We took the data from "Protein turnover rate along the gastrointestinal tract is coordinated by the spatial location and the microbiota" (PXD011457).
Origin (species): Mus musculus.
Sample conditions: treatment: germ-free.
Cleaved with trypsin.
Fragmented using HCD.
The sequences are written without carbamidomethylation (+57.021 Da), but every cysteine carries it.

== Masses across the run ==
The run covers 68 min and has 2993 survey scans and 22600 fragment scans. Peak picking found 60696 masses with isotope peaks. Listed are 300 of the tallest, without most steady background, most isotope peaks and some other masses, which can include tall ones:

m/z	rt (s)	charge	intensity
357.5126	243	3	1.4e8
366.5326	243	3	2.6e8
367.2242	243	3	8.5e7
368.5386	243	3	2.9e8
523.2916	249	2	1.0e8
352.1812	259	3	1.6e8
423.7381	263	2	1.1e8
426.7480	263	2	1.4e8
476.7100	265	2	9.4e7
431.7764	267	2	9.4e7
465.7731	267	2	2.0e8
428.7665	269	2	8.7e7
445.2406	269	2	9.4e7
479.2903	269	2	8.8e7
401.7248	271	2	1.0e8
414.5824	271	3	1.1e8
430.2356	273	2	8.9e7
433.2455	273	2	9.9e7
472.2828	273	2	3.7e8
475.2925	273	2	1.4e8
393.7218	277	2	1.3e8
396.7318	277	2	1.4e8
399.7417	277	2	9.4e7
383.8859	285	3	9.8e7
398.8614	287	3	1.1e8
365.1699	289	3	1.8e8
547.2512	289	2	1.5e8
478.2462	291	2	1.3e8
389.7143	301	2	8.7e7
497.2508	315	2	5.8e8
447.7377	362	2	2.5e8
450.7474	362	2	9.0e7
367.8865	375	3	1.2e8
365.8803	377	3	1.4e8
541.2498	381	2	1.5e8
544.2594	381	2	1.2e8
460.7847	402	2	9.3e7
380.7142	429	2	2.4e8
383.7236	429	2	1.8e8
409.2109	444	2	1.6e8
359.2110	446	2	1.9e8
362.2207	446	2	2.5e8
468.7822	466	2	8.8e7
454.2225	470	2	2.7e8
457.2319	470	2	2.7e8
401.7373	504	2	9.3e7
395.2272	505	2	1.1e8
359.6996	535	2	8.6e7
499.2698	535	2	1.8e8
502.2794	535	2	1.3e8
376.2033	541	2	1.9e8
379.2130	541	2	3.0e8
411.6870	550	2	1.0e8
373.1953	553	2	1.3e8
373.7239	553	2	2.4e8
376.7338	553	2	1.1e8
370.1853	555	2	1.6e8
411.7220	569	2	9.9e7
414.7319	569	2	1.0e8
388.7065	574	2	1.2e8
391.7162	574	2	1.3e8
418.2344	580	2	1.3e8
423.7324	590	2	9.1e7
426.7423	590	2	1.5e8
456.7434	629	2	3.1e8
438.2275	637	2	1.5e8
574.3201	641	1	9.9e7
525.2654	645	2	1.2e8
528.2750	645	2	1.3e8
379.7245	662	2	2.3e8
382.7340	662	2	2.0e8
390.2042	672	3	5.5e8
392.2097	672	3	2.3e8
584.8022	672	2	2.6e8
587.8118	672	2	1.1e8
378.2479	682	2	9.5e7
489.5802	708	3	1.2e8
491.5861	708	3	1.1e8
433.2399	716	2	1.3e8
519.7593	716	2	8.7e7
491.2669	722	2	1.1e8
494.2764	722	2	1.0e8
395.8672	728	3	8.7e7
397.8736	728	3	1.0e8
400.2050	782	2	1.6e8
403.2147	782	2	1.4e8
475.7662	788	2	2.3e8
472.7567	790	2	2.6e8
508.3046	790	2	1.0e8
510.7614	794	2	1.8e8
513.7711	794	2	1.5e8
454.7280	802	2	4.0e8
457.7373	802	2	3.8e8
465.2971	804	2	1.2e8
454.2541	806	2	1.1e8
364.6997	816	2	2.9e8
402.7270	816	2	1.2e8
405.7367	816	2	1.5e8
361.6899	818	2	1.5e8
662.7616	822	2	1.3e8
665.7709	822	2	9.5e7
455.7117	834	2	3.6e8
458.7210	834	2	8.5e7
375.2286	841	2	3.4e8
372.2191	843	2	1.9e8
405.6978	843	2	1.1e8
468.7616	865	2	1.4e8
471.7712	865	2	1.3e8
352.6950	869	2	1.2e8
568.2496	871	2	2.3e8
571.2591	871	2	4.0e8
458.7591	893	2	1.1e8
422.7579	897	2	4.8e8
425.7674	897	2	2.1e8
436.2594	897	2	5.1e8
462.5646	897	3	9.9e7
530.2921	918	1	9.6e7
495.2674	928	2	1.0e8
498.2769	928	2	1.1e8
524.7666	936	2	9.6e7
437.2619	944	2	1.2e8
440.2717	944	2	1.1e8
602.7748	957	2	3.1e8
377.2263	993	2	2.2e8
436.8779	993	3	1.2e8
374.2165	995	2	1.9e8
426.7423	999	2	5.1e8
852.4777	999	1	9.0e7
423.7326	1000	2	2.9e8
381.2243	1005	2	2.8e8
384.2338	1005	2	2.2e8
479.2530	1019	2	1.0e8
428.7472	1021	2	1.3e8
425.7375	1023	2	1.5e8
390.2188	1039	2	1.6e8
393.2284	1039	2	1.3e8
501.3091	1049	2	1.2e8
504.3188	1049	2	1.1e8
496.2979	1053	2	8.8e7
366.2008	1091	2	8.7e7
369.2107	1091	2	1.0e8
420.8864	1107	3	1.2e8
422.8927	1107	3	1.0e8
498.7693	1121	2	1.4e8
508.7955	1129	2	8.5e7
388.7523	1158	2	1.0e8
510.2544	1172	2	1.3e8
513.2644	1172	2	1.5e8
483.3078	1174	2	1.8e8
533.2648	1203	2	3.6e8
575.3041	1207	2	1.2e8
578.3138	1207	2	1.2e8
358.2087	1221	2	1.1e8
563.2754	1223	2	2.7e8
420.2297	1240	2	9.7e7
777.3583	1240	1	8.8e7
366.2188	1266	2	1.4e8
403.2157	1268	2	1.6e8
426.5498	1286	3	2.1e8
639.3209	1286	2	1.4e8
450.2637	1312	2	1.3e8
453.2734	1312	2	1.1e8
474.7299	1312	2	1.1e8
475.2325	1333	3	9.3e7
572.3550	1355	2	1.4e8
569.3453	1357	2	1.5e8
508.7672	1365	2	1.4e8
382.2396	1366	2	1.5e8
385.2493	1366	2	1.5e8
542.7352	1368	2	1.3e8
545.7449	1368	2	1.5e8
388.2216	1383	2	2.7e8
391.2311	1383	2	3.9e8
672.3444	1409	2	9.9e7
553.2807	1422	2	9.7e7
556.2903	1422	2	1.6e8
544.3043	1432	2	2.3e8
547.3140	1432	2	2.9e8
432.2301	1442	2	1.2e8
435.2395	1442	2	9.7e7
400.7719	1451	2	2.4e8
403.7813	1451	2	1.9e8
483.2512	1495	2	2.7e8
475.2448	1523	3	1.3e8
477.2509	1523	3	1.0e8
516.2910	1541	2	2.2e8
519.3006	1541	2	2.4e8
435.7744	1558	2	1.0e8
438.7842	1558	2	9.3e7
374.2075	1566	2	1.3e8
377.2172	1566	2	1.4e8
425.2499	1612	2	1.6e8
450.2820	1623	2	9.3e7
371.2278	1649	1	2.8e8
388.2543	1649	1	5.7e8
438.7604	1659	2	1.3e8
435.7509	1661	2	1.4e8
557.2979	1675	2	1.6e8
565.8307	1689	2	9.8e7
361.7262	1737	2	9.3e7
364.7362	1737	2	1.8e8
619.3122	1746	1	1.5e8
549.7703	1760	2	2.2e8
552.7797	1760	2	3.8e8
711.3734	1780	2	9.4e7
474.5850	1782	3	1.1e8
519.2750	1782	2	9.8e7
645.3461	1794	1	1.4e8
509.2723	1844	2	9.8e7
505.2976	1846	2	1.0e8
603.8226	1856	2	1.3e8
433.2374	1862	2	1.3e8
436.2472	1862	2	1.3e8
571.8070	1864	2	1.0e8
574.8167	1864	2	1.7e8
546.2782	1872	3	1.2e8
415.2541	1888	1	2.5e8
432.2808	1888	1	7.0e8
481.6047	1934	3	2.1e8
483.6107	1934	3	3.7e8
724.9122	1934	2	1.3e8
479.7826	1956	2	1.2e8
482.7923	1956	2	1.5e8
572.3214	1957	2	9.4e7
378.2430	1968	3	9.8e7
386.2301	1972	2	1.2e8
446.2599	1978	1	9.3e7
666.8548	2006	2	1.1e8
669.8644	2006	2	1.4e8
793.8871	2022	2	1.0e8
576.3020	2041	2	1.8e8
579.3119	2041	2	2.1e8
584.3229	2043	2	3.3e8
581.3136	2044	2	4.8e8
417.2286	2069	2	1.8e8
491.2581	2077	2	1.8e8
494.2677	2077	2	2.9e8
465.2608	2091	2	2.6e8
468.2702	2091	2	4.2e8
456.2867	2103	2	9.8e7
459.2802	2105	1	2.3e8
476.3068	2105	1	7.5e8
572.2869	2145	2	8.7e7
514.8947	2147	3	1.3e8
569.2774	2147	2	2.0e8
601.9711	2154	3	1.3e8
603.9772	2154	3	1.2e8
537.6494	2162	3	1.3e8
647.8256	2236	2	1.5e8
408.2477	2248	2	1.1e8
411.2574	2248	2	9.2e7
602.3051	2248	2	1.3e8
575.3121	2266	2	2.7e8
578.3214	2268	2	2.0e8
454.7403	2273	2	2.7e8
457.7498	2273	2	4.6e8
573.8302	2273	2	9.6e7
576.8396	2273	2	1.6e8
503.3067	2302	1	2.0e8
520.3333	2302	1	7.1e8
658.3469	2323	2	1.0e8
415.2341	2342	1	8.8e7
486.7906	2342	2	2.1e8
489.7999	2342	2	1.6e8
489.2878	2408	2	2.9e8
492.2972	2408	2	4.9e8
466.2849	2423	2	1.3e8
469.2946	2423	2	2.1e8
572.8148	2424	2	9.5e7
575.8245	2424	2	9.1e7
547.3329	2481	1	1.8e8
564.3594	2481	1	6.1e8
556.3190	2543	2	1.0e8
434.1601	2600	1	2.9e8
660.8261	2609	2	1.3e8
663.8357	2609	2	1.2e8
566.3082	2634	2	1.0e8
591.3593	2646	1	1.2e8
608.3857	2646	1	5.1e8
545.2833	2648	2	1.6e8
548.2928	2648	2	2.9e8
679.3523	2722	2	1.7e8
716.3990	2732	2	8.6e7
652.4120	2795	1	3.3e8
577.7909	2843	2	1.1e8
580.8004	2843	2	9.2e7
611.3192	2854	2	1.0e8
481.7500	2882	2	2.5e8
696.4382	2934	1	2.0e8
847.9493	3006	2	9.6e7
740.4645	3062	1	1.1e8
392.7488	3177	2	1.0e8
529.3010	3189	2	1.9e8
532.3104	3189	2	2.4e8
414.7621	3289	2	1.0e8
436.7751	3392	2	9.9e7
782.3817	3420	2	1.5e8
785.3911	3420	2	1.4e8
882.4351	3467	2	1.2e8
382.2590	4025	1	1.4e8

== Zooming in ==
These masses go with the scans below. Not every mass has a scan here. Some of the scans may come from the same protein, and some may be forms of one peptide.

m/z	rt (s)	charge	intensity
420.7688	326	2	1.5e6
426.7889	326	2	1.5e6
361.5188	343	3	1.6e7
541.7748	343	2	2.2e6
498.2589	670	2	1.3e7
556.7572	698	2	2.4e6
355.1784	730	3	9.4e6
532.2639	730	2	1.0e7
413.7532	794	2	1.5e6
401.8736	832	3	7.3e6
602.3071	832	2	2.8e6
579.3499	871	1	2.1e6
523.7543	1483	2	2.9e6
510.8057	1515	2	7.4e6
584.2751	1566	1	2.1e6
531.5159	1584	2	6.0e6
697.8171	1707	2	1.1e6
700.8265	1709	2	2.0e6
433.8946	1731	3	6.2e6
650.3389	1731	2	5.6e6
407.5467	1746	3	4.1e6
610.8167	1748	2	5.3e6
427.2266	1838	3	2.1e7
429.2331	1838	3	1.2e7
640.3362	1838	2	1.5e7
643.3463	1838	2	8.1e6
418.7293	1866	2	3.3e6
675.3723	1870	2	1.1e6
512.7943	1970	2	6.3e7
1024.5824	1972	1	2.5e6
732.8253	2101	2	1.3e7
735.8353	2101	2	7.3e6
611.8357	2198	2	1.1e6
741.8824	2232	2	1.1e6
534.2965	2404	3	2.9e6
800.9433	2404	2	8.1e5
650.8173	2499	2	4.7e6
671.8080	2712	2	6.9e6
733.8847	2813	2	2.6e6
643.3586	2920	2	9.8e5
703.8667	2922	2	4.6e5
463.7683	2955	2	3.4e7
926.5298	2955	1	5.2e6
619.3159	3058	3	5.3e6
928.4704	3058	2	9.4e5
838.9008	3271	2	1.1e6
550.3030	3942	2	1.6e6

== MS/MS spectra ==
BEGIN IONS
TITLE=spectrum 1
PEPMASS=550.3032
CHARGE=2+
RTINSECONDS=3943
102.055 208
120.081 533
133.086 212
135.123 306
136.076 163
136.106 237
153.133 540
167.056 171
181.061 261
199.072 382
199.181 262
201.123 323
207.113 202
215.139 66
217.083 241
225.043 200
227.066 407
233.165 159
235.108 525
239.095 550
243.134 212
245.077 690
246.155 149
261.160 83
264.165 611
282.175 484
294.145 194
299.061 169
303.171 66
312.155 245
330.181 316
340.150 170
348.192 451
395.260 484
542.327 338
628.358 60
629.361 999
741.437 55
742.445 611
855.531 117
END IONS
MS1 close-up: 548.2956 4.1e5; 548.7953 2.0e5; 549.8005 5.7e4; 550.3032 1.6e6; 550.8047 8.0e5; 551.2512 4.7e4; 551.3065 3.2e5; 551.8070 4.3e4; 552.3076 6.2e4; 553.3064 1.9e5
Sequence: EDILSFLEK[+6.0201]
How sure: very high, 99%
Explained peaks:
102.055: a1
120.081: Imm-F
135.123: y1-H2O
136.106: y1-NH3
153.133: y1
201.123: LS internal
207.113: SF-CO internal
215.139: LE-CO internal
217.083: a2
227.066: b2-H2O
233.165: FL-CO internal
235.108: SF internal
243.134: LE internal
245.077: b2
261.160: FL internal
264.165: y2-H2O
282.175: y2
330.181: LSF-H2O internal
340.150: b3-H2O
348.192: LSF internal
395.260: y3
542.327: y4
629.361: y5
742.445: y6
855.531: y7

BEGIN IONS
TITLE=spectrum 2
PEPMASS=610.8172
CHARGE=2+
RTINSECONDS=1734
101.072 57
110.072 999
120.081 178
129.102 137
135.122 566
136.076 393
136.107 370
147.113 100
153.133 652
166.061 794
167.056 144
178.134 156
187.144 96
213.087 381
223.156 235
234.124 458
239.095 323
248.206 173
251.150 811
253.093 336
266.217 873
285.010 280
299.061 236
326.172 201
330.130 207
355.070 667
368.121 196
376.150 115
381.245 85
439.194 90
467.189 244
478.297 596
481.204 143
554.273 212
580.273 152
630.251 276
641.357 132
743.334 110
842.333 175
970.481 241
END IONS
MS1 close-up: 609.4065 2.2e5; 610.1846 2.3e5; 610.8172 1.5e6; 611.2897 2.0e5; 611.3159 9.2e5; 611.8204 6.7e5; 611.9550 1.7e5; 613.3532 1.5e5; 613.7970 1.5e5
Sequence: IHDDVYPDLK[+6.0201]
How sure: very high, 99%
Explained peaks:
110.072: Imm-H
135.122: y1-H2O
136.076: Imm-Y
136.107: y1-NH3
153.133: y1
213.087: PD internal
223.156: a2
248.206: y2-H2O
251.150: b2
253.093: HD internal
266.217: y2
326.172: PDL internal
330.130: DDV internal
368.121: HDD internal
376.150: YPD internal
381.245: y3
467.189: HDDV internal
478.297: y4
481.204: b4
554.273: y9^2
580.273: b5
641.357: y5
743.334: b6
970.481: y8

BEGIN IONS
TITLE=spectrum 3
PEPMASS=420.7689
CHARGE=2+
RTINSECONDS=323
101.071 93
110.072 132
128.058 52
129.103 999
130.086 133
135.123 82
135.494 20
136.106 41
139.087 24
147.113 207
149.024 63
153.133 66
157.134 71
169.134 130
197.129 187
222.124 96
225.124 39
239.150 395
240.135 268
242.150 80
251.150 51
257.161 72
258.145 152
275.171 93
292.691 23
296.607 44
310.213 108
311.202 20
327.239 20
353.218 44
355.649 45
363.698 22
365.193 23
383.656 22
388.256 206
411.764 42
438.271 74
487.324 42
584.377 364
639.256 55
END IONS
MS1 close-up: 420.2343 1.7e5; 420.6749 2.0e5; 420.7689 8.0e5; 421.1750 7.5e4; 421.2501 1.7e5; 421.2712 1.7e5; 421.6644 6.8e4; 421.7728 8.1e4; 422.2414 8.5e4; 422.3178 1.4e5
Sequence: QKPVLQK
How sure: very high, 99%
Explained peaks:
101.071: a1
129.103: y1-H2O
130.086: y1-NH3
147.113: y1
169.134: PV-CO internal
197.129: PV internal
239.150: b2-H2O
240.135: b2-NH3
242.150: LQ internal
257.161: b2
258.145: y2-NH3
275.171: y2
292.691: y5^2
310.213: PVL internal
388.256: y3
411.764: p-H2O^2
438.271: PVLQ internal
487.324: y4
584.377: y5

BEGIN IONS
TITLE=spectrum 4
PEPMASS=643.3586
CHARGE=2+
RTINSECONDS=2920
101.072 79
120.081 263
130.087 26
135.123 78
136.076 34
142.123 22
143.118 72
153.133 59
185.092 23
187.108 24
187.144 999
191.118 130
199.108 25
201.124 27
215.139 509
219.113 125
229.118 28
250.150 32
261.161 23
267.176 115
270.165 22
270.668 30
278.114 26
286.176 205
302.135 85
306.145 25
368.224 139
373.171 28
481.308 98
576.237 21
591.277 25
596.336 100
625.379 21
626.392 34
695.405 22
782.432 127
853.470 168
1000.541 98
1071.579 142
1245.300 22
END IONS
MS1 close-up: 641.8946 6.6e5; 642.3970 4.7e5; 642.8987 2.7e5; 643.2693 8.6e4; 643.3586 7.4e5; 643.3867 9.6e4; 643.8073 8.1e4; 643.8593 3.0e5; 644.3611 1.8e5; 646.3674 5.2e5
Sequence: TLAFASVDLTNK[+6.0201]
How sure: very high, 99%
Explained peaks:
120.081: Imm-F
135.123: y1-H2O
153.133: y1
187.108: SV internal
187.144: a2
191.118: AF-CO internal
201.124: DL-CO internal
215.139: b2
219.113: AF internal
229.118: DL internal
250.150: y2-NH3
267.176: y2
286.176: b3
302.135: SVD internal
306.145: FAS internal
368.224: y3
373.171: ASVD internal
481.308: y4
596.336: y5
695.405: y6
782.432: y7
853.470: y8
1000.541: y9
1071.579: y10

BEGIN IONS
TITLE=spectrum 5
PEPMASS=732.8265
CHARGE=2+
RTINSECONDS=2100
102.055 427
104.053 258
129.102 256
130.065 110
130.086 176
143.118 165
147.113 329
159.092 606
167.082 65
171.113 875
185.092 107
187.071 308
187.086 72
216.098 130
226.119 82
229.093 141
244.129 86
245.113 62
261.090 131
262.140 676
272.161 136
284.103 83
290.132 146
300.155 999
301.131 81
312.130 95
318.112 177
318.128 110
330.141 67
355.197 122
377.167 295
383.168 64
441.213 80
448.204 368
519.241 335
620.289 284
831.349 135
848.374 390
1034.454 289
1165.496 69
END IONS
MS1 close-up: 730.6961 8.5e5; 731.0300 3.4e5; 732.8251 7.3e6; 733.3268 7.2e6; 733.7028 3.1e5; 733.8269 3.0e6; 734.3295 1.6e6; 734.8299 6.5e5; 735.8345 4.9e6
Sequence: LGEMWNNTAADDK
How sure: very high, 99%
Explained peaks:
102.055: Imm-E
104.053: Imm-M
129.102: y1-H2O
130.086: y1-NH3
143.118: a2
147.113: y1
159.092: Imm-W
171.113: b2
187.071: GE internal
216.098: NT internal
229.093: NN internal
244.129: y2-H2O
245.113: y2-NH3
261.090: EM internal
262.140: y2
272.161: a3
290.132: MW-CO internal
300.155: b3
301.131: WN internal
312.130: NNT-H2O internal
318.112: GEM internal
318.128: MW internal
330.141: NNT internal
377.167: y3
448.204: y4
519.241: y5
620.289: y6
831.349: y8-NH3
848.374: y8
1034.454: y9
1165.496: y10

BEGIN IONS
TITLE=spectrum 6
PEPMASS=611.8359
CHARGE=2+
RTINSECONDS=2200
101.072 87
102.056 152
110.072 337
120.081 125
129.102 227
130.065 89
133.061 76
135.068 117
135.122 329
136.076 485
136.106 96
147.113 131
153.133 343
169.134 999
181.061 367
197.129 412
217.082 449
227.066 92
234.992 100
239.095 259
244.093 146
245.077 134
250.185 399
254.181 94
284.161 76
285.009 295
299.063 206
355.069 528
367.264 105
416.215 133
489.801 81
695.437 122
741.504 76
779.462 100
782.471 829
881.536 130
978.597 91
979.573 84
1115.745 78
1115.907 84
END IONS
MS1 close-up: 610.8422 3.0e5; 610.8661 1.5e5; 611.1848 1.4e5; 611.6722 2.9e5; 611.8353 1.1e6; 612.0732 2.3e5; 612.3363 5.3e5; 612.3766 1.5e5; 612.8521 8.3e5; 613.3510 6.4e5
Sequence: DEPVSTNLLTK[+6.0201]
How sure: very high, 99%
Explained peaks:
102.056: Imm-E
135.122: y1-H2O
136.106: y1-NH3
153.133: y1
217.082: a2
227.066: b2-H2O
245.077: b2
254.181: y2
284.161: PVS internal
367.264: y3
416.215: STNL internal
489.801: y9^2
695.437: y6
782.471: y7
881.536: y8
978.597: y9

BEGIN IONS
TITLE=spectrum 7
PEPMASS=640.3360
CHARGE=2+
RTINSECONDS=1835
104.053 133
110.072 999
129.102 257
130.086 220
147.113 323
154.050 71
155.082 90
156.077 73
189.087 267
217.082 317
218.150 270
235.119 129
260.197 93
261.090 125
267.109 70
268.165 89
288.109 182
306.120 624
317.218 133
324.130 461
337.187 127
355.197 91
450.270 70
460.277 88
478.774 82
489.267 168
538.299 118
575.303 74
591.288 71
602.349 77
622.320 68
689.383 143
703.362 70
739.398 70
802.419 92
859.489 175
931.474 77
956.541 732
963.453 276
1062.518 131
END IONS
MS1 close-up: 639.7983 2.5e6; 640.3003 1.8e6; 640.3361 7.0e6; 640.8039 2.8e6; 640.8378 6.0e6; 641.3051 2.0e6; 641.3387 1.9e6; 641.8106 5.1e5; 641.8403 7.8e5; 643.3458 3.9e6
Sequence: GEHPGLSIGDVAK
How sure: very high, 99%
Explained peaks:
110.072: Imm-H
129.102: y1-H2O
130.086: y1-NH3
147.113: y1
155.082: PG internal
218.150: y2
235.119: HP internal
267.109: EH internal
268.165: PGL internal
306.120: b3-H2O
317.218: y3
324.130: b3
355.197: PGLS internal
478.774: y10^2
489.267: y5
538.299: y11-H2O^2
591.288: b6
602.349: y6
689.383: y7
859.489: y9
956.541: y10
963.453: b10
1062.518: b11
Further peaks fit a co-eluting peptide: SEMEVQDAELK, 2+, precursor 639.80. Ions: b2 217.082, y2 260.197, y4 460.277, y5 575.303, y6 703.362, y8 931.474

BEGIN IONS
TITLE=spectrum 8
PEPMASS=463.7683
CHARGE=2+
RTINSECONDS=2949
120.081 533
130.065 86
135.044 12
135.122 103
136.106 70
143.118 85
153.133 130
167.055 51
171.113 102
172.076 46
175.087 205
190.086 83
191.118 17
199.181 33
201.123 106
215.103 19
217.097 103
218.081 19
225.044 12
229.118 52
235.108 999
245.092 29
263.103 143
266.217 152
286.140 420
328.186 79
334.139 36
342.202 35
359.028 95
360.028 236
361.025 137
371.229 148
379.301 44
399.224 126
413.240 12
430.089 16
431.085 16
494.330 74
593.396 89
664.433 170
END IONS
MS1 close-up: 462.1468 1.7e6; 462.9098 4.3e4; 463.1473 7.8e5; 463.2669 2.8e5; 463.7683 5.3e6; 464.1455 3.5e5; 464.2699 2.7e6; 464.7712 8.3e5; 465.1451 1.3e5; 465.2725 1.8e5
Sequence: DFAVDIIK[+6.0201]
How sure: very high, 99%
Explained peaks:
120.081: Imm-F
135.122: y1-H2O
136.106: y1-NH3
143.118: AV-CO internal
153.133: y1
171.113: AV internal
201.123: DI-CO internal
215.103: VD internal
229.118: DI internal
235.108: a2
245.092: b2-H2O
263.103: b2
266.217: y2
286.140: AVD internal
328.186: VDI internal
334.139: b3
342.202: DII internal
379.301: y3
399.224: AVDI internal
494.330: y4
593.396: y5
664.433: y6

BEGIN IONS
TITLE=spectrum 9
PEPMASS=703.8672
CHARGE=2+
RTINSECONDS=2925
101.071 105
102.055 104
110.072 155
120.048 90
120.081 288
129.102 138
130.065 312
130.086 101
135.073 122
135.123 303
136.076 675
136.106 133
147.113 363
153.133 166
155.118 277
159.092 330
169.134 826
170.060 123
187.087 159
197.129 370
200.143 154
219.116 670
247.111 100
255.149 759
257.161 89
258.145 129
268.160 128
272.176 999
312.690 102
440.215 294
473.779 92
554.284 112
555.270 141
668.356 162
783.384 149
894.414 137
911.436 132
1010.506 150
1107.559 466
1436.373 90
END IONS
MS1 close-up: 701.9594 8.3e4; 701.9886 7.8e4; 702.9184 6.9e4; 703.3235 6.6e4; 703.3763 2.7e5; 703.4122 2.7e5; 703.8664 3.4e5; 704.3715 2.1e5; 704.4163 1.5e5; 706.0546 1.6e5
Sequence: WLPVQDLGTEDK[+6.0201]
How sure: very high, 99%
Explained peaks:
101.071: Imm-Q
102.055: Imm-E
135.123: y1-H2O
136.106: y1-NH3
153.133: y1
159.092: Imm-W
268.160: y2
272.176: a2
440.215: PVQD internal
554.284: y10^2
555.270: y5
668.356: y6
783.384: y7
894.414: y8-NH3
911.436: y8
1010.506: y9
1107.559: y10

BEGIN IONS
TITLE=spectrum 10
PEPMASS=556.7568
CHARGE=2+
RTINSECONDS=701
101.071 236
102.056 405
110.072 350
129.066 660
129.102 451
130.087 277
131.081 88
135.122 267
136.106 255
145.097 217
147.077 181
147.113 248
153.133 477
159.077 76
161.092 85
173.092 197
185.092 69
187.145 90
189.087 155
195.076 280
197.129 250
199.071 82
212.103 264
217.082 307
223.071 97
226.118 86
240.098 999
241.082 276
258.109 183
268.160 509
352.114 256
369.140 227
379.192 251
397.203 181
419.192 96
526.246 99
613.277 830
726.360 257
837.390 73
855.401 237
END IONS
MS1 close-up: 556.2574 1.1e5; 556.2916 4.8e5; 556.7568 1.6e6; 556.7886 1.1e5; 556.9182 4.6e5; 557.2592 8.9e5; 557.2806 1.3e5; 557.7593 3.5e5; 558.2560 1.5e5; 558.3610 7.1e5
Sequence: EQELSEEDK[+6.0201]
How sure: very high, 99%
Explained peaks:
101.071: Imm-Q
102.056: a1
135.122: y1-H2O
136.106: y1-NH3
153.133: y1
189.087: SE-CO internal
199.071: SE-H2O internal
217.082: SE internal
240.098: b2-H2O
241.082: b2-NH3
258.109: b2
268.160: y2
369.140: b3-H2O
379.192: y3-H2O
397.203: y3
526.246: y4
613.277: y5
726.360: y6
837.390: y7-H2O
855.401: y7

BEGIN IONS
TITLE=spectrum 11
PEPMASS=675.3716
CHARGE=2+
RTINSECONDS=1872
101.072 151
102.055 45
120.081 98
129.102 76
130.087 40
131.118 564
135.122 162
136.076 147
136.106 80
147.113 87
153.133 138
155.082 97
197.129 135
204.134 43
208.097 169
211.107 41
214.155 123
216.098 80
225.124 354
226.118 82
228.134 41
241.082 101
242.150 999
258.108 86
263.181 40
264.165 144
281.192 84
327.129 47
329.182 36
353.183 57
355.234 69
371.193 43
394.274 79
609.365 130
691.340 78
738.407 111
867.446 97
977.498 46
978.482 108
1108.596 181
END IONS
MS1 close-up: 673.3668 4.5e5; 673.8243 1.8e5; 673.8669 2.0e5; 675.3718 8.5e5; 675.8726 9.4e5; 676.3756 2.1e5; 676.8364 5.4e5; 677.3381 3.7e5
Sequence: LQLQEESQLQK[+6.0201]
How sure: very high, 99%
Explained peaks:
101.072: Imm-Q
102.055: Imm-E
135.122: y1-H2O
136.106: y1-NH3
153.133: y1
214.155: a2
216.098: SQ internal
225.124: b2-NH3
242.150: b2
258.108: QE internal
263.181: y2-H2O
264.165: y2-NH3
281.192: y2
329.182: SQL internal
353.183: LQE-H2O internal
355.234: b3
371.193: LQE internal
394.274: y3
609.365: y5
738.407: y6
867.446: y7
977.498: y8-H2O
978.482: y8-NH3
1108.596: y9

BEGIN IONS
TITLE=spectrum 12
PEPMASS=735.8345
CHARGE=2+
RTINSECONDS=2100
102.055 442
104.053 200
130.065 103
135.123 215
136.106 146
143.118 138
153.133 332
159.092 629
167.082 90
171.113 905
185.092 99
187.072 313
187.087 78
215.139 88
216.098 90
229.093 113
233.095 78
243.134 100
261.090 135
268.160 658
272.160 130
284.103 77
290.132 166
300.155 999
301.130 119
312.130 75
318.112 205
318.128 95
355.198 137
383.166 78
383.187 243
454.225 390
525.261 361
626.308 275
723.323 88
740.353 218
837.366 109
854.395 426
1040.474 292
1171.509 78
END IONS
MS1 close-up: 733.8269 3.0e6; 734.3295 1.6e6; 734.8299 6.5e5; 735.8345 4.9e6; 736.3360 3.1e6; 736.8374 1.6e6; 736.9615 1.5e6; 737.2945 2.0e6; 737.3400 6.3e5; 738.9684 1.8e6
Against scan 5, this peptide measures about 6.02 Da heavier. Shared peaks include that scan's b2 and b3. Shifted by that mass: scan 5's y1 to 153.133, y2 to 268.160, y3 to 383.187, y4 to 454.225, y5 to 525.261.
Sequence: LGEMWNNTAADDK[+6.0201]
How sure: very high, 99%
Explained peaks:
102.055: Imm-E
104.053: Imm-M
135.123: y1-H2O
136.106: y1-NH3
143.118: a2
153.133: y1
159.092: Imm-W
171.113: b2
187.072: GE internal
216.098: NT internal
229.093: NN internal
233.095: EM-CO internal
261.090: EM internal
268.160: y2
272.160: a3
290.132: MW-CO internal
300.155: b3
301.130: WN internal
318.112: GEM internal
318.128: MW internal
383.187: y3
454.225: y4
525.261: y5
626.308: y6
723.323: y7-NH3
740.353: y7
837.366: y8-NH3
854.395: y8
1040.474: y9
1171.509: y10

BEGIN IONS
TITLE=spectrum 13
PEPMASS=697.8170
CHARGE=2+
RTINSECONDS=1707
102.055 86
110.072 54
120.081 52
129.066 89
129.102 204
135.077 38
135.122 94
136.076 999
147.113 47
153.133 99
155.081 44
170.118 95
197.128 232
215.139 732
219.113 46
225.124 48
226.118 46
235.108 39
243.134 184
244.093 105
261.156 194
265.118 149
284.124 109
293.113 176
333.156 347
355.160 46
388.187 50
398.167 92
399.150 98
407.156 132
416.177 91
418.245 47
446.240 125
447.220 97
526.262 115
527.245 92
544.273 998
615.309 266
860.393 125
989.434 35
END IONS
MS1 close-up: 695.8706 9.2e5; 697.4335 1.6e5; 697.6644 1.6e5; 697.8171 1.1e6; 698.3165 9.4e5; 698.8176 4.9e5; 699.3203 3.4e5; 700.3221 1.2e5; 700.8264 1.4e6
Sequence: EIYENMAPGENK
How sure: very high, 99%
Explained peaks:
102.055: a1
129.102: y1-H2O
136.076: Imm-Y
147.113: y1
155.081: PG internal
215.139: a2
225.124: b2-H2O
226.118: APG internal
243.134: b2
244.093: EN internal
261.156: y2
265.118: YE-CO internal
284.124: PGE internal
293.113: YE internal
355.160: APGE internal
388.187: b3-H2O
398.167: PGEN internal
407.156: YEN internal
447.220: y4
526.262: y5-H2O
527.245: y5-NH3
544.273: y5
615.309: y6
860.393: y8
989.434: y9

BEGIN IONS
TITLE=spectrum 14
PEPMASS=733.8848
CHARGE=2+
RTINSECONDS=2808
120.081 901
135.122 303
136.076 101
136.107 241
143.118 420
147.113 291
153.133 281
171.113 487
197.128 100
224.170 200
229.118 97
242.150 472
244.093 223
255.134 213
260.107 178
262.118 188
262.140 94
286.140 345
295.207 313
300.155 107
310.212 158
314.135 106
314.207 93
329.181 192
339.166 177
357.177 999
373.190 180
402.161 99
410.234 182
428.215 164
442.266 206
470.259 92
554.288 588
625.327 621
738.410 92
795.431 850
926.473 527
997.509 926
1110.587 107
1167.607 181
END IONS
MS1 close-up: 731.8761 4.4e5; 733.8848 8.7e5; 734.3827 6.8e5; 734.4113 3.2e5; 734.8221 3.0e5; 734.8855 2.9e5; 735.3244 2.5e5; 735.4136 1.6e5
Sequence: ADIGIAMGIAGSDAAK[+6.0201]
How sure: very high, 99%
Explained peaks:
135.122: y1-H2O
136.107: y1-NH3
143.118: IG-CO internal
153.133: y1
171.113: IG internal
224.170: y2
229.118: DI internal
242.150: GIA internal
260.107: AMG internal
286.140: DIG internal
295.207: y3
300.155: b3
329.181: a4
339.166: b4-H2O
357.177: b4
373.190: GIAM internal
410.234: y4
442.266: a5
470.259: b5
554.288: y6
625.327: y7
738.410: y8
795.431: y9
926.473: y10
997.509: y11
1110.587: y12
1167.607: y13

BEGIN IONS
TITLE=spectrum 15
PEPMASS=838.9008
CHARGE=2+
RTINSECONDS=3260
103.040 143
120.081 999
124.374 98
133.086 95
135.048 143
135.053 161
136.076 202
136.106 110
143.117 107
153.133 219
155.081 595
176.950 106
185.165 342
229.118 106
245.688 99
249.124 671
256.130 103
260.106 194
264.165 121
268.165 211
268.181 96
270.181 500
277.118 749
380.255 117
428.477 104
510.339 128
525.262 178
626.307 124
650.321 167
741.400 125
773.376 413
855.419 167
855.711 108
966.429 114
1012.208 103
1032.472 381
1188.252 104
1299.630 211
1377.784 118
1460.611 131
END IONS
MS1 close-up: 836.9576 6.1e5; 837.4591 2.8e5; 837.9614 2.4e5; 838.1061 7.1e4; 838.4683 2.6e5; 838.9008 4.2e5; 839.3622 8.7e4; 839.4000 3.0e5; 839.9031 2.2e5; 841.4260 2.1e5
Sequence: FETPGIMQFTNEEK[+6.0201]
How sure: very high, 99%
Explained peaks:
120.081: Imm-F
136.106: y1-NH3
153.133: y1
155.081: PG internal
249.124: a2
256.130: TPG internal
260.106: MQ internal
264.165: y2-H2O
268.165: PGI internal
277.118: b2
525.262: y4
626.307: y5
650.321: y11^2
773.376: y6
1032.472: y8
1299.630: y11

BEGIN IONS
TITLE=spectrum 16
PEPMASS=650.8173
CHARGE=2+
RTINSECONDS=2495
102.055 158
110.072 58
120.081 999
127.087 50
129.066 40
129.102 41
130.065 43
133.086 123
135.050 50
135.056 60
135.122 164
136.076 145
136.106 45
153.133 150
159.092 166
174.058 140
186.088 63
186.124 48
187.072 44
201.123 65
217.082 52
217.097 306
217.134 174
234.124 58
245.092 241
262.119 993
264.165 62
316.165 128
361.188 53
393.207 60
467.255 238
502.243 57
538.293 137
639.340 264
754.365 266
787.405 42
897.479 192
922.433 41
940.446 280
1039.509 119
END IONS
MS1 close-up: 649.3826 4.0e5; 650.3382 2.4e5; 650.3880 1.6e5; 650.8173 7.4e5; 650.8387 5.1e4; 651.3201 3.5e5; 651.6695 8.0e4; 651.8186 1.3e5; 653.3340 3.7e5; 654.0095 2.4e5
Sequence: FNVWDTAGQEK[+6.0201]
How sure: very high, 99%
Explained peaks:
102.055: Imm-E
120.081: Imm-F
129.066: AG internal
135.122: y1-H2O
136.106: y1-NH3
153.133: y1
159.092: Imm-W
186.088: GQ internal
217.082: DT internal
234.124: a2
245.092: b2-NH3
262.119: b2
264.165: y2-H2O
361.188: b3
393.207: y3-NH3
467.255: y4
538.293: y5
639.340: y6
754.365: y7
922.433: y8-H2O
940.446: y8
1039.509: y9

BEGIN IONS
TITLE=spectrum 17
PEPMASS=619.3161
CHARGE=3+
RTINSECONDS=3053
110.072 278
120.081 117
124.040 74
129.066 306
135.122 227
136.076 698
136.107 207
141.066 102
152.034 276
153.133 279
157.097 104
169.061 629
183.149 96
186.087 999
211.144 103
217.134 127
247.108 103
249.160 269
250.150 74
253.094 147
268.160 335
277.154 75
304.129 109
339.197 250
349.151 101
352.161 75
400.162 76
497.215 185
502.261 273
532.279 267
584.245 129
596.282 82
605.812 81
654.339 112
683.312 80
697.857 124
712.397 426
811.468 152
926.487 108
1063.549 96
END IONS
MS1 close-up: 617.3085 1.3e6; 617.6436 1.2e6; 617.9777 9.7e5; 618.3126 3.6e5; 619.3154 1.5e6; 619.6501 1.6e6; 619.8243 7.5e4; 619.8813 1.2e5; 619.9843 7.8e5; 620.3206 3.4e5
Sequence: GQYISPFHDVPIYADK[+6.0201]
How sure: very high, 99%
Explained peaks:
110.072: Imm-H
120.081: Imm-F
135.122: y1-H2O
136.076: Imm-Y
136.107: y1-NH3
153.133: y1
169.061: b2-NH3
183.149: PI-CO internal
186.087: b2
211.144: PI internal
249.160: YI-CO internal
250.150: y2-H2O
253.094: HD internal
268.160: y2
277.154: YI internal
339.197: y3
349.151: b3
352.161: HDV internal
400.162: FHD internal
497.215: PFHD internal
502.261: y4
532.279: y9^2
596.282: PFHDV internal
605.812: y10^2
654.339: y11^2
697.857: y12^2
712.397: y6
811.468: y7
926.487: y8
1063.549: y9

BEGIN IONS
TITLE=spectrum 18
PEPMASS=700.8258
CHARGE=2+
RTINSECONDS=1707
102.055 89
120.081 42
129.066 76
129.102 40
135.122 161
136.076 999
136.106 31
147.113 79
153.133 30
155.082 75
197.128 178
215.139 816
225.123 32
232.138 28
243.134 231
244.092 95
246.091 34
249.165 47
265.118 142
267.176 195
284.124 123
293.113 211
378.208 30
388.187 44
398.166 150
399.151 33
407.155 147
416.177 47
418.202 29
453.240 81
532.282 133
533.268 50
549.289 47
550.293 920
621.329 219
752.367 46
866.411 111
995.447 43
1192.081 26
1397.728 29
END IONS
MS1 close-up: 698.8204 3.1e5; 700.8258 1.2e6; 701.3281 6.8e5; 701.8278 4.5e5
Against scan 13, the neutral mass is about 6.02 Da heavier. The peaks in common include scan 13's b2. Moved by the same mass: scan 13's y1 to 153.133, y2 to 267.176, y4 to 453.240, y5 to 550.293, y6 to 621.329.
Sequence: EIYENMAPGENK[+6.0201]
How sure: very high, 99%
Explained peaks:
102.055: a1
135.122: y1-H2O
136.076: Imm-Y
136.106: y1-NH3
153.133: y1
155.082: PG internal
215.139: a2
225.123: b2-H2O
243.134: b2
244.092: EN internal
246.091: NM internal
249.165: y2-H2O
265.118: YE-CO internal
267.176: y2
284.124: PGE internal
293.113: YE internal
378.208: y3-H2O
388.187: b3-H2O
398.166: PGEN internal
407.155: YEN internal
453.240: y4
532.282: y5-H2O
533.268: y5-NH3
550.293: y5
621.329: y6
752.367: y7
866.411: y8
995.447: y9

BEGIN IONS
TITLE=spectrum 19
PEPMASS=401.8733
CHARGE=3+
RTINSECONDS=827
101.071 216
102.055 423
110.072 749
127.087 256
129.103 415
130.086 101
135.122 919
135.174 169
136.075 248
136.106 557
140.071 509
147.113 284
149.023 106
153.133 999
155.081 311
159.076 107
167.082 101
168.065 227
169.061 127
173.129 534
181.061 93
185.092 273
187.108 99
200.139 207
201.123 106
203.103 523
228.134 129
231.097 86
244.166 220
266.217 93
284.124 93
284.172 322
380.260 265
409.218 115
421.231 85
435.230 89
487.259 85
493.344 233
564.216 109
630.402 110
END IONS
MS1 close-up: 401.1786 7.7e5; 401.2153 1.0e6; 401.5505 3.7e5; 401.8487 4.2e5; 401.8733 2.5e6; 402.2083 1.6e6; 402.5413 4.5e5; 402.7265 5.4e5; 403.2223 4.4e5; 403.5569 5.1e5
Sequence: TENNDHINLK[+6.0201]
How sure: very high, 99%
Explained peaks:
102.055: Imm-E
110.072: Imm-H
135.122: y1-H2O
136.106: y1-NH3
153.133: y1
203.103: a2
231.097: b2
266.217: y2
380.260: y3
421.231: y7-H2O^2
487.259: y8^2
493.344: y4
630.402: y5

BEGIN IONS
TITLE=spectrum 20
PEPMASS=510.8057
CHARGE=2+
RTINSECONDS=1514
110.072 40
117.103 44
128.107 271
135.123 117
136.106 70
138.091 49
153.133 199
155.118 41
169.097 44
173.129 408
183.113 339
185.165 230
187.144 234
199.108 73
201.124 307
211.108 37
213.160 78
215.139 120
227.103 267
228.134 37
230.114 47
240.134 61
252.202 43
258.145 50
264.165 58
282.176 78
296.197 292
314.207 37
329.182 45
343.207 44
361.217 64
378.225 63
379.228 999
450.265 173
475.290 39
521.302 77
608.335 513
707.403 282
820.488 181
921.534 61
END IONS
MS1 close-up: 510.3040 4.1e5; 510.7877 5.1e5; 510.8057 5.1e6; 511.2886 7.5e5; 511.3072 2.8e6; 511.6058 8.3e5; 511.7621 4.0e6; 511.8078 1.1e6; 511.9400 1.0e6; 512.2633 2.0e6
Sequence: VTLVSAAPEK[+6.0201]
How sure: very high, 99%
Explained peaks:
135.123: y1-H2O
136.106: y1-NH3
153.133: y1
169.097: AP internal
173.129: a2
183.113: b2-H2O
185.165: LV-CO internal
187.144: TL-CO internal
199.108: PE-CO internal
201.124: b2
213.160: LV internal
215.139: TL internal
227.103: PE internal
230.114: SAA internal
240.134: AAP internal
258.145: VSA internal
264.165: y2-H2O
282.176: y2
296.197: b3-H2O
314.207: b3
329.182: VSAA internal
361.217: y3-H2O
379.228: y3
450.265: y4
521.302: y5
608.335: y6
707.403: y7
820.488: y8
921.534: y9

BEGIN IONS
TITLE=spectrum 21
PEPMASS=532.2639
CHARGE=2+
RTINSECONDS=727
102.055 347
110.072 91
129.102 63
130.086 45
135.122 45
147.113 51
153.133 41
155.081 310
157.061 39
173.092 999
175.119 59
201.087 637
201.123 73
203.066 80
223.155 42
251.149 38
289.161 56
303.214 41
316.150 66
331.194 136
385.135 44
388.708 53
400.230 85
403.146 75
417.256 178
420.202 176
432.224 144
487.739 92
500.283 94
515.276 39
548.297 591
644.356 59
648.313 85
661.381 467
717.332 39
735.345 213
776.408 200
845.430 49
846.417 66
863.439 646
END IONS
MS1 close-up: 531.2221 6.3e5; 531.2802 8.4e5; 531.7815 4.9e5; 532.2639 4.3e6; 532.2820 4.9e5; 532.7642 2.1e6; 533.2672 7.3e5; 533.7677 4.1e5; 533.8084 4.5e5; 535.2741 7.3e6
Sequence: AESDIMNRK
How sure: very high, 99%
Explained peaks:
102.055: Imm-E
129.102: y1-H2O
130.086: y1-NH3
147.113: y1
173.092: a2
201.087: b2
203.066: SD internal
303.214: y2
316.150: SDI internal
331.194: y5^2
385.135: b4-H2O
388.708: y6^2
400.230: y3-NH3
403.146: b4
417.256: y3
432.224: y7^2
487.739: y8-H2O^2
515.276: IMNR internal
548.297: y4
644.356: y5-NH3
661.381: y5
776.408: y6
845.430: y7-H2O
846.417: y7-NH3
863.439: y7

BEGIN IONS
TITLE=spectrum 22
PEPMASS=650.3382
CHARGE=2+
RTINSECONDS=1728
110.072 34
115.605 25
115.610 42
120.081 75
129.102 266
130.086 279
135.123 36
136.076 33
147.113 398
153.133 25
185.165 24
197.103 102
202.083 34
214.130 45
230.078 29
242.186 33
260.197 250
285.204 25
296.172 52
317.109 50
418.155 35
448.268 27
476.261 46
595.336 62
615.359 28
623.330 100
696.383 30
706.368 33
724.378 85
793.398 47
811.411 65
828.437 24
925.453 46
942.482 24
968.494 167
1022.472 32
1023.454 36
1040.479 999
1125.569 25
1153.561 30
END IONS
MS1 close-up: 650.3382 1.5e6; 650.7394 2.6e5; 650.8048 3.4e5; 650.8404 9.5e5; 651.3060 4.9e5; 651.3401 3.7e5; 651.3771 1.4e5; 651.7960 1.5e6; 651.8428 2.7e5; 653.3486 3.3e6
Sequence: GRVYFTSNDIK
How sure: very high, 99%
Explained peaks:
120.081: Imm-F
129.102: y1-H2O
130.086: y1-NH3
136.076: Imm-Y
147.113: y1
197.103: b2-NH3
202.083: SN internal
214.130: b2
230.078: ND internal
242.186: y2-H2O
260.197: y2
285.204: a3
296.172: b3-NH3
317.109: SND internal
418.155: TSND internal
448.268: a4
476.261: b4
595.336: a5
623.330: b5
696.383: a6
706.368: b6-H2O
724.378: b6
793.398: b7-H2O
811.411: b7
925.453: b8
1022.472: b9-H2O
1023.454: b9-NH3
1040.479: b9
1125.569: a10
1153.561: b10

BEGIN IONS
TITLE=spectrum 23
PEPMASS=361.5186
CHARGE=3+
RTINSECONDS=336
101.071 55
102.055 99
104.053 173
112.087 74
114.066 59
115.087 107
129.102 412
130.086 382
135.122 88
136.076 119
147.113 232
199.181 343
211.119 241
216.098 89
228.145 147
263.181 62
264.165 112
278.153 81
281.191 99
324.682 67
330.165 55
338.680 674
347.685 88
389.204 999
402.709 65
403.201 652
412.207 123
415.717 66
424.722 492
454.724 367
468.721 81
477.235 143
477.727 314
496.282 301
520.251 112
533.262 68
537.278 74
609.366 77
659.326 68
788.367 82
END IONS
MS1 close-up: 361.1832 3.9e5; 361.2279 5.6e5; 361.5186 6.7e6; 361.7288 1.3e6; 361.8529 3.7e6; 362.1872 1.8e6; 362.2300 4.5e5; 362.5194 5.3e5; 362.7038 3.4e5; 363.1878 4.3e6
Sequence: ARYEREMK
How sure: very high, 99%
Explained peaks:
102.055: Imm-E
104.053: Imm-M
112.087: Imm-R-NH3
129.102: y1-H2O
130.086: y1-NH3
136.076: Imm-Y
147.113: y1
211.119: b2-NH3
228.145: b2
278.153: y2
330.165: b5-NH3^2
338.680: b5^2
403.201: b6^2
468.721: b7^2
520.251: b4
659.326: b5-NH3
788.367: b6-NH3

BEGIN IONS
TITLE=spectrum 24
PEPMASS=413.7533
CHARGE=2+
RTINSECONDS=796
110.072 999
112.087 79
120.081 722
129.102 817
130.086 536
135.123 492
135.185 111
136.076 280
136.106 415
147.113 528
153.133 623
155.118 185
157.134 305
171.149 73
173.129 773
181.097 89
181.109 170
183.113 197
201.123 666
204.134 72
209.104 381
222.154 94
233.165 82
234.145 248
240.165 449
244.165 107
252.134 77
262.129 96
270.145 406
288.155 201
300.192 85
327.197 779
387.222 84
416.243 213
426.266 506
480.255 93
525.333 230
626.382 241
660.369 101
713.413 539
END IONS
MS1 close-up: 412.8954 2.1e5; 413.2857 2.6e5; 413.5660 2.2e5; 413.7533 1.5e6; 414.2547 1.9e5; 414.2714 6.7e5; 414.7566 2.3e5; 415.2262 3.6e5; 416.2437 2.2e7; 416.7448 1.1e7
Sequence: ISTVVSSK[+6.0201]
How sure: very high, 99%
Explained peaks:
135.123: y1-H2O
136.106: y1-NH3
153.133: y1
173.129: a2
183.113: b2-H2O
201.123: b2
222.154: y2-H2O
240.165: y2
270.145: STV-H2O internal
288.155: STV internal
300.192: TVV internal
327.197: y3
387.222: STVV internal
426.266: y4
525.333: y5
626.382: y6
713.413: y7

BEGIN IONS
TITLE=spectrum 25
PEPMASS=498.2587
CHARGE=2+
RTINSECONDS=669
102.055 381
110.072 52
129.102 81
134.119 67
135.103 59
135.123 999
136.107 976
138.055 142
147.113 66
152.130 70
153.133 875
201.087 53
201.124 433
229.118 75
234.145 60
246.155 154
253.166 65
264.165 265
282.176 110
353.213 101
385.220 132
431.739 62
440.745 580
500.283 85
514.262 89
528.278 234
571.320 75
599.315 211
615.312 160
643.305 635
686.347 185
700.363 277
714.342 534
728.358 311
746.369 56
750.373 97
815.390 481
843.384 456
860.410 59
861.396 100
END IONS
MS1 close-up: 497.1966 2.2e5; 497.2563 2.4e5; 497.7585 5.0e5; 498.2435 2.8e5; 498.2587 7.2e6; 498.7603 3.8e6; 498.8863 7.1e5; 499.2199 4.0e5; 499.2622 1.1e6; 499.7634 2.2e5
Sequence: QVAQSEAEK[+6.0201]
How sure: high, 95%
Explained peaks:
102.055: Imm-E
135.123: y1-H2O
136.107: y1-NH3
153.133: y1
201.087: EA internal
264.165: y2-H2O
282.176: y2
353.213: y3
514.262: b5
615.312: a6
643.305: b6
686.347: a7
714.342: b7
750.373: y7-H2O
815.390: a8
843.384: b8

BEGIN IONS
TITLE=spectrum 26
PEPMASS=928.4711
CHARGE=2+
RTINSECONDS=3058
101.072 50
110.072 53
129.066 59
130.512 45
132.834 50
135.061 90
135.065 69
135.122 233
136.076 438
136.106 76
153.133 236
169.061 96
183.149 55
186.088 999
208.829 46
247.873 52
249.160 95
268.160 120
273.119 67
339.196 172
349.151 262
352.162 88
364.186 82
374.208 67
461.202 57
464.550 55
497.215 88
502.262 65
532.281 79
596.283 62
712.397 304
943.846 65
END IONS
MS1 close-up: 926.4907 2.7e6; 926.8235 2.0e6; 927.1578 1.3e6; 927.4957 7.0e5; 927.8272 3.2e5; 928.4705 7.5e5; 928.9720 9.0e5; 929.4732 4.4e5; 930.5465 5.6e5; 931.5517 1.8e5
The same neutral mass as scan 17, at another charge and at about the same time. The peaks in common include scan 17's b2, b3, y1, y2, y3, y4, y6 and y9^2.
Sequence: GQYISPFHDVPIYADK[+6.0201]
How sure: very high, 99%
Explained peaks:
101.072: Imm-Q
110.072: Imm-H
135.122: y1-H2O
136.076: Imm-Y
136.106: y1-NH3
153.133: y1
169.061: b2-NH3
186.088: b2
268.160: y2
339.196: y3
349.151: b3
352.162: HDV internal
364.186: YIS internal
374.208: PIY internal
497.215: PFHD internal
502.262: y4
532.281: y9^2
596.283: PFHDV internal
712.397: y6

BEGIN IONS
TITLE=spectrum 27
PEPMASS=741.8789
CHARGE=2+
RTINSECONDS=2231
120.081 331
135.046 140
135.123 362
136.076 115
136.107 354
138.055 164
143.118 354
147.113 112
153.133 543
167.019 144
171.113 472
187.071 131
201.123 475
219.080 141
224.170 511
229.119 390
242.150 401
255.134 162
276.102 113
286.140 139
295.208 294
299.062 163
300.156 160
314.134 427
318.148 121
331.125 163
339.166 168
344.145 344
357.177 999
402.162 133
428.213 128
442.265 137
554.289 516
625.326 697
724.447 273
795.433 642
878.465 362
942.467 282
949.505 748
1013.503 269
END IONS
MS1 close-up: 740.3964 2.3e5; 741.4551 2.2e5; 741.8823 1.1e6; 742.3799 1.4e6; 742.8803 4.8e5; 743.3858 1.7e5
Against scan 14, this peptide measures about 15.99 Da heavier. The peaks in common include that scan's b3, b4, y1, y2, y3, y6, y7 and y9. Moved by the same mass: that scan's y10 to 942.467, y11 to 1013.503.
Sequence: ADIGIAM[+15.9949]GIAGSDAAK[+6.0201]
How sure: very high, 99%
Explained peaks:
135.123: y1-H2O
136.107: y1-NH3
143.118: IG-CO internal
153.133: y1
171.113: IG internal
187.071: b2
201.123: DI-CO internal
219.080: AM[+15.9949] internal
224.170: y2
229.119: DI internal
242.150: GIA internal
276.102: AM[+15.9949]G internal
286.140: DIG internal
295.208: y3
300.156: b3
318.148: M[+15.9949]GI internal
331.125: AGSD internal
339.166: b4-H2O
357.177: b4
554.289: y6
625.326: y7
795.433: y9
878.465: y10-CH4SO
942.467: y10
949.505: y11-CH4SO
1013.503: y11

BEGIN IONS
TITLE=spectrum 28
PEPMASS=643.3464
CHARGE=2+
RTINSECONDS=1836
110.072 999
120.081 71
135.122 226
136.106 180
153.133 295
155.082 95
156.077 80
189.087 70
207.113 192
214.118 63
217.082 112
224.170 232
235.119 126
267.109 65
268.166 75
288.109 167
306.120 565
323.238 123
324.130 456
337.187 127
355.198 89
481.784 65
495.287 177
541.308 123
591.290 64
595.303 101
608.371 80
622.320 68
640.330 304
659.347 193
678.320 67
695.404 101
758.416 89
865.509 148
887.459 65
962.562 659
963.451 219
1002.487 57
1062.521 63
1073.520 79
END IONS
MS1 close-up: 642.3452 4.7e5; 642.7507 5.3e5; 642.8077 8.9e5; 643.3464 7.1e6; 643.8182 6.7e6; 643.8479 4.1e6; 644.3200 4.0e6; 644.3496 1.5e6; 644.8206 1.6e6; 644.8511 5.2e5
Compared with scan 7, the neutral mass is about 6.02 Da heavier. The peaks in common include that scan's b3, b6, b10 and b11. Moved by the same mass: that scan's y1 to 153.133, y2 to 224.170, y3 to 323.238, y5 to 495.287, y6 to 608.371.
Sequence: GEHPGLSIGDVAK[+6.0201]
How sure: very high, 99%
Explained peaks:
110.072: Imm-H
135.122: y1-H2O
136.106: y1-NH3
153.133: y1
155.082: PG internal
224.170: y2
235.119: HP internal
267.109: EH internal
268.166: PGL internal
306.120: b3-H2O
323.238: y3
324.130: b3
355.198: PGLS internal
481.784: y10^2
495.287: y5
541.308: y11-H2O^2
591.290: b6
608.371: y6
678.320: b7
695.404: y7
865.509: y9
962.562: y10
963.451: b10
1062.521: b11

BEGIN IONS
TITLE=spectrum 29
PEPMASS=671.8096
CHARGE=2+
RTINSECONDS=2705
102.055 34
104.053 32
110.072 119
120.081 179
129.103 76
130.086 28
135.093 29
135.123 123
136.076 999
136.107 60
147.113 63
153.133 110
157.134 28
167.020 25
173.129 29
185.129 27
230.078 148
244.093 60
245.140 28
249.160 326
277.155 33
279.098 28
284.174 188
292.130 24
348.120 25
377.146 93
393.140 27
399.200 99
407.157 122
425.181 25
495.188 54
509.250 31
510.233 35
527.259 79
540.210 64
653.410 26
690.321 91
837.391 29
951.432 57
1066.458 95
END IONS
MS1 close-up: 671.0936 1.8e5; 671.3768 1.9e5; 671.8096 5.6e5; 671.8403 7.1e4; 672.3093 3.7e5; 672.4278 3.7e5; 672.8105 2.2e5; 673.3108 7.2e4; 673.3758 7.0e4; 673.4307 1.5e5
Sequence: IYDNFYQDMK[+6.0201]
How sure: very high, 99%
Explained peaks:
104.053: Imm-M
120.081: Imm-F
135.123: y1-H2O
136.076: Imm-Y
136.107: y1-NH3
153.133: y1
230.078: DN internal
244.093: QD internal
249.160: a2
277.155: b2
279.098: YD internal
284.174: y2
292.130: YQ internal
377.146: DNF internal
393.140: YDN internal
399.200: y3
407.157: YQD internal
425.181: NFY internal
509.250: y4-H2O
510.233: y4-NH3
527.259: y4
540.210: YDNF internal
690.321: y5
837.391: y6
951.432: y7
1066.458: y8

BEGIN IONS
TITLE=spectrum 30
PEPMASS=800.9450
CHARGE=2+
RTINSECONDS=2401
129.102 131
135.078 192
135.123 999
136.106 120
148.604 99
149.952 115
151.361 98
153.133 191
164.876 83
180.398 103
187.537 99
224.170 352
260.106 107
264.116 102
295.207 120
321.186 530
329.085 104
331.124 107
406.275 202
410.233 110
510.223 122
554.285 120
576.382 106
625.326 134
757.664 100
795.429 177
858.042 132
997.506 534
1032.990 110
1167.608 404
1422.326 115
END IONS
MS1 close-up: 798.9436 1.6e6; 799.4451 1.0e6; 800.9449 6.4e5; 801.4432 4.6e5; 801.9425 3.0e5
Compared with scan 14, this peptide measures about 134.12 Da heavier. Recurring here: scan 14's y2, y3, y4, y6, y7, y9, y11 and y13.
Sequence: K[+6.0201]ADIGIAMGIAGSDAAK[+6.0201]
How sure: very high, 99%
Explained peaks:
135.123: y1-H2O
136.106: y1-NH3
153.133: y1
224.170: y2
260.106: AMG internal
295.207: y3
321.186: b3
331.124: AGSD internal
410.233: y4
554.285: y6
625.326: y7
795.429: y9
997.506: y11
1167.608: y13

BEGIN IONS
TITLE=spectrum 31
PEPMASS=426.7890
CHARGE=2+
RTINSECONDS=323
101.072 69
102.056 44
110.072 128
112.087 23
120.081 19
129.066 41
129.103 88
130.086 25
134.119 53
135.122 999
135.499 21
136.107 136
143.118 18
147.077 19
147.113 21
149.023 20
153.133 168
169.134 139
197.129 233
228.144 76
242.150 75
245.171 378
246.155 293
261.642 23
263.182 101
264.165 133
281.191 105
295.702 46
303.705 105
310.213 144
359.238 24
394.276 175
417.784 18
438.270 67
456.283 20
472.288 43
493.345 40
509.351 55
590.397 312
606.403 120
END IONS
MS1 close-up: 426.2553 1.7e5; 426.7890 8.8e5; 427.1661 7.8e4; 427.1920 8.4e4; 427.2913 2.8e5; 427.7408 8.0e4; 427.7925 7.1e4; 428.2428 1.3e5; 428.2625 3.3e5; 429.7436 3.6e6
Sequence: QK[+6.0201]PVLQK[+6.0201]
How sure: very high, 99%
Explained peaks:
101.072: a1
135.122: y1-H2O
136.107: y1-NH3
153.133: y1
169.134: PV-CO internal
197.129: PV internal
242.150: LQ internal
245.171: b2-H2O
246.155: b2-NH3
263.182: b2
264.165: y2-NH3
281.191: y2
295.702: y5^2
310.213: PVL internal
394.276: y3
417.784: p-H2O^2
438.270: PVLQ internal
493.345: y4
590.397: y5

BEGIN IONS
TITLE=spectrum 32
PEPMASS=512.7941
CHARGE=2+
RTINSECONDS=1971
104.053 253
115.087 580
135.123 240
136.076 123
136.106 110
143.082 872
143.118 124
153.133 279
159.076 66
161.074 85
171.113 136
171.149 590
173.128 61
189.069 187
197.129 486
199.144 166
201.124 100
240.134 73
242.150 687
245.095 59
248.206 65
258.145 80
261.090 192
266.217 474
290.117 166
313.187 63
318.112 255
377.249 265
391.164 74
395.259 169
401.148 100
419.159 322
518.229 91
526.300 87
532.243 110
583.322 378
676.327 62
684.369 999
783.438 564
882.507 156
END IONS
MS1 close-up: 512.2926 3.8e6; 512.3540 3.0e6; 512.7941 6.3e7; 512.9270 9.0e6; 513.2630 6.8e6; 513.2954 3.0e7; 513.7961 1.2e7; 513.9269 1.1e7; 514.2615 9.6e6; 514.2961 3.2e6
Sequence: AAVVTGMELK[+6.0201]
How sure: very high, 99%
Explained peaks:
104.053: Imm-M
115.087: a2
135.123: y1-H2O
136.106: y1-NH3
143.082: b2
143.118: AV-CO internal
153.133: y1
159.076: TG internal
161.074: GM-CO internal
171.113: AV internal
171.149: VV-CO internal
173.128: VT-CO internal
189.069: GM internal
199.144: VV internal
201.124: VT internal
240.134: VTG-H2O internal
242.150: b3
248.206: y2-H2O
258.145: VTG internal
261.090: ME internal
266.217: y2
290.117: TGM internal
318.112: GME internal
377.249: y3-H2O
395.259: y3
419.159: TGME internal
526.300: y4
583.322: y5
684.369: y6
783.438: y7
882.507: y8

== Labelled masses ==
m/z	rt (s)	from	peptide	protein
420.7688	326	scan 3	QKPVLQK	Ogdh
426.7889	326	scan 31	QK[+6.0201]PVLQK[+6.0201]	Ogdh
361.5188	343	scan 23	ARYEREMK	Hmgb1
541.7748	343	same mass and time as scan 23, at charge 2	ARYEREMK	Hmgb1
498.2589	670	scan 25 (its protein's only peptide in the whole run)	QVAQSEAEK[+6.0201]	Zc3h15 (rests on one peptide)
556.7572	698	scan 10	EQELSEEDK[+6.0201]	Psmd2
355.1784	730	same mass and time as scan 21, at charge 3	AESDIMNRK	Atp12a
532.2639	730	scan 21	AESDIMNRK	Atp12a
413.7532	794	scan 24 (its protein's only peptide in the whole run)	ISTVVSSK[+6.0201]	Srp14 (rests on one peptide)
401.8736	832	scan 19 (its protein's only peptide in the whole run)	TENNDHINLK[+6.0201]	Sumo2 (rests on one peptide)
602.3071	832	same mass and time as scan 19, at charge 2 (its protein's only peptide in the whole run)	TENNDHINLK[+6.0201]	Sumo2 (rests on one peptide)
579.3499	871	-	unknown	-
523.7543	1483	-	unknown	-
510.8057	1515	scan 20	VTLVSAAPEK[+6.0201]	Acot13
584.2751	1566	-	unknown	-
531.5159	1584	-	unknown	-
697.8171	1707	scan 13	EIYENMAPGENK	Psmd2
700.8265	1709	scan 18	EIYENMAPGENK[+6.0201]	Psmd2
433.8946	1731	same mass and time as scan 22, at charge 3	GRVYFTSNDIK	CAR-like soluble protein (Q1RME4)
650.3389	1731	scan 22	GRVYFTSNDIK	CAR-like soluble protein (Q1RME4)
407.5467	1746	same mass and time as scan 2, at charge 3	IHDDVYPDLK[+6.0201]	CAR-like soluble protein (Q1RME4)
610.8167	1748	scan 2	IHDDVYPDLK[+6.0201]	CAR-like soluble protein (Q1RME4)
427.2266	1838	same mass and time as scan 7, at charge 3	GEHPGLSIGDVAK	Hmgb1
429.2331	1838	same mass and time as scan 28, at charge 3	GEHPGLSIGDVAK[+6.0201]	Hmgb1
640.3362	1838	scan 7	GEHPGLSIGDVAK	Hmgb1
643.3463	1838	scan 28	GEHPGLSIGDVAK[+6.0201]	Hmgb1
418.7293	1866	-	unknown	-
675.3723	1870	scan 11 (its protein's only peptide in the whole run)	LQLQEESQLQK[+6.0201]	Hsdl2 (rests on one peptide)
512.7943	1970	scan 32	AAVVTGMELK[+6.0201]	Atp12a
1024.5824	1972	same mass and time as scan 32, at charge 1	AAVVTGMELK[+6.0201]	Atp12a
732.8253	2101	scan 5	LGEMWNNTAADDK	Hmgb1
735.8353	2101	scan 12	LGEMWNNTAADDK[+6.0201]	Hmgb1
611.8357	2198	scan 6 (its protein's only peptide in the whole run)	DEPVSTNLLTK[+6.0201]	Aldh3b2 (or a close relative) (rests on one peptide)
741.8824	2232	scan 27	ADIGIAM[+15.9949]GIAGSDAAK[+6.0201]	Atp12a
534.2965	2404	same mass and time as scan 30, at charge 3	K[+6.0201]ADIGIAMGIAGSDAAK[+6.0201]	Atp12a
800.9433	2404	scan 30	K[+6.0201]ADIGIAMGIAGSDAAK[+6.0201]	Atp12a
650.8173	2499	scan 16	FNVWDTAGQEK[+6.0201]	Ran (or a close relative)
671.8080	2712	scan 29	IYDNFYQDMK[+6.0201]	CAR-like soluble protein (Q1RME4)
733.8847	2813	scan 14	ADIGIAMGIAGSDAAK[+6.0201]	Atp12a
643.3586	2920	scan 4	TLAFASVDLTNK[+6.0201]	Acot13
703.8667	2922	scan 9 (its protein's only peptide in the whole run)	WLPVQDLGTEDK[+6.0201]	Spcs1 (rests on one peptide)
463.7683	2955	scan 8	DFAVDIIK[+6.0201]	Ppa1
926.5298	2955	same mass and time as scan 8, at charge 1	DFAVDIIK[+6.0201]	Ppa1
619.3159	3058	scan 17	GQYISPFHDVPIYADK[+6.0201]	Ppa1
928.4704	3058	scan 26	GQYISPFHDVPIYADK[+6.0201]	Ppa1
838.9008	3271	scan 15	FETPGIMQFTNEEK[+6.0201]	Ogdh
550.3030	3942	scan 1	EDILSFLEK[+6.0201]	Dbt

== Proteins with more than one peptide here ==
- Scans 2, 22 and 29: 3 peptides of CAR-like soluble protein (Gm1123, Q1RME4). These scans cover residues 205-225 and 330-339 of its 390 residues.
- Scans 3, 15 and 31: 2 peptides of 2-oxoglutarate dehydrogenase complex component E1 (Ogdh, Q60597). These scans cover residues 238-251 and 533-539 of its 1023 residues.
- Scans 4 and 20: 2 peptides of Acyl-coenzyme A thioesterase 13 (Acot13, Q9CQR4). These scans cover residues 28-37 and 112-123 of its 140 residues.
- Scans 5, 7, 12, 23 and 28: 3 peptides of High mobility group protein B1 (Hmgb1, P63158). These scans cover residues 69-76, 115-127 and 129-141 of its 215 residues.
- Scans 8, 17 and 26: 2 peptides of Inorganic pyrophosphatase (Ppa1, Q9D819). These scans cover residues 26-41 and 214-221 of its 289 residues.
- Scans 10, 13 and 18: 2 peptides of 26S proteasome non-ATPase regulatory subunit 2 (Psmd2, Q8VDM4). These scans cover residues 42-50 and 108-119 of its 908 residues.
- Scans 14, 21, 27, 30 and 32: 4 peptides of Potassium-transporting ATPase alpha chain 2 (Atp12a, Q9Z1W8). These scans cover residues 673-682, 738-754 and 838-846 of its 1035 residues.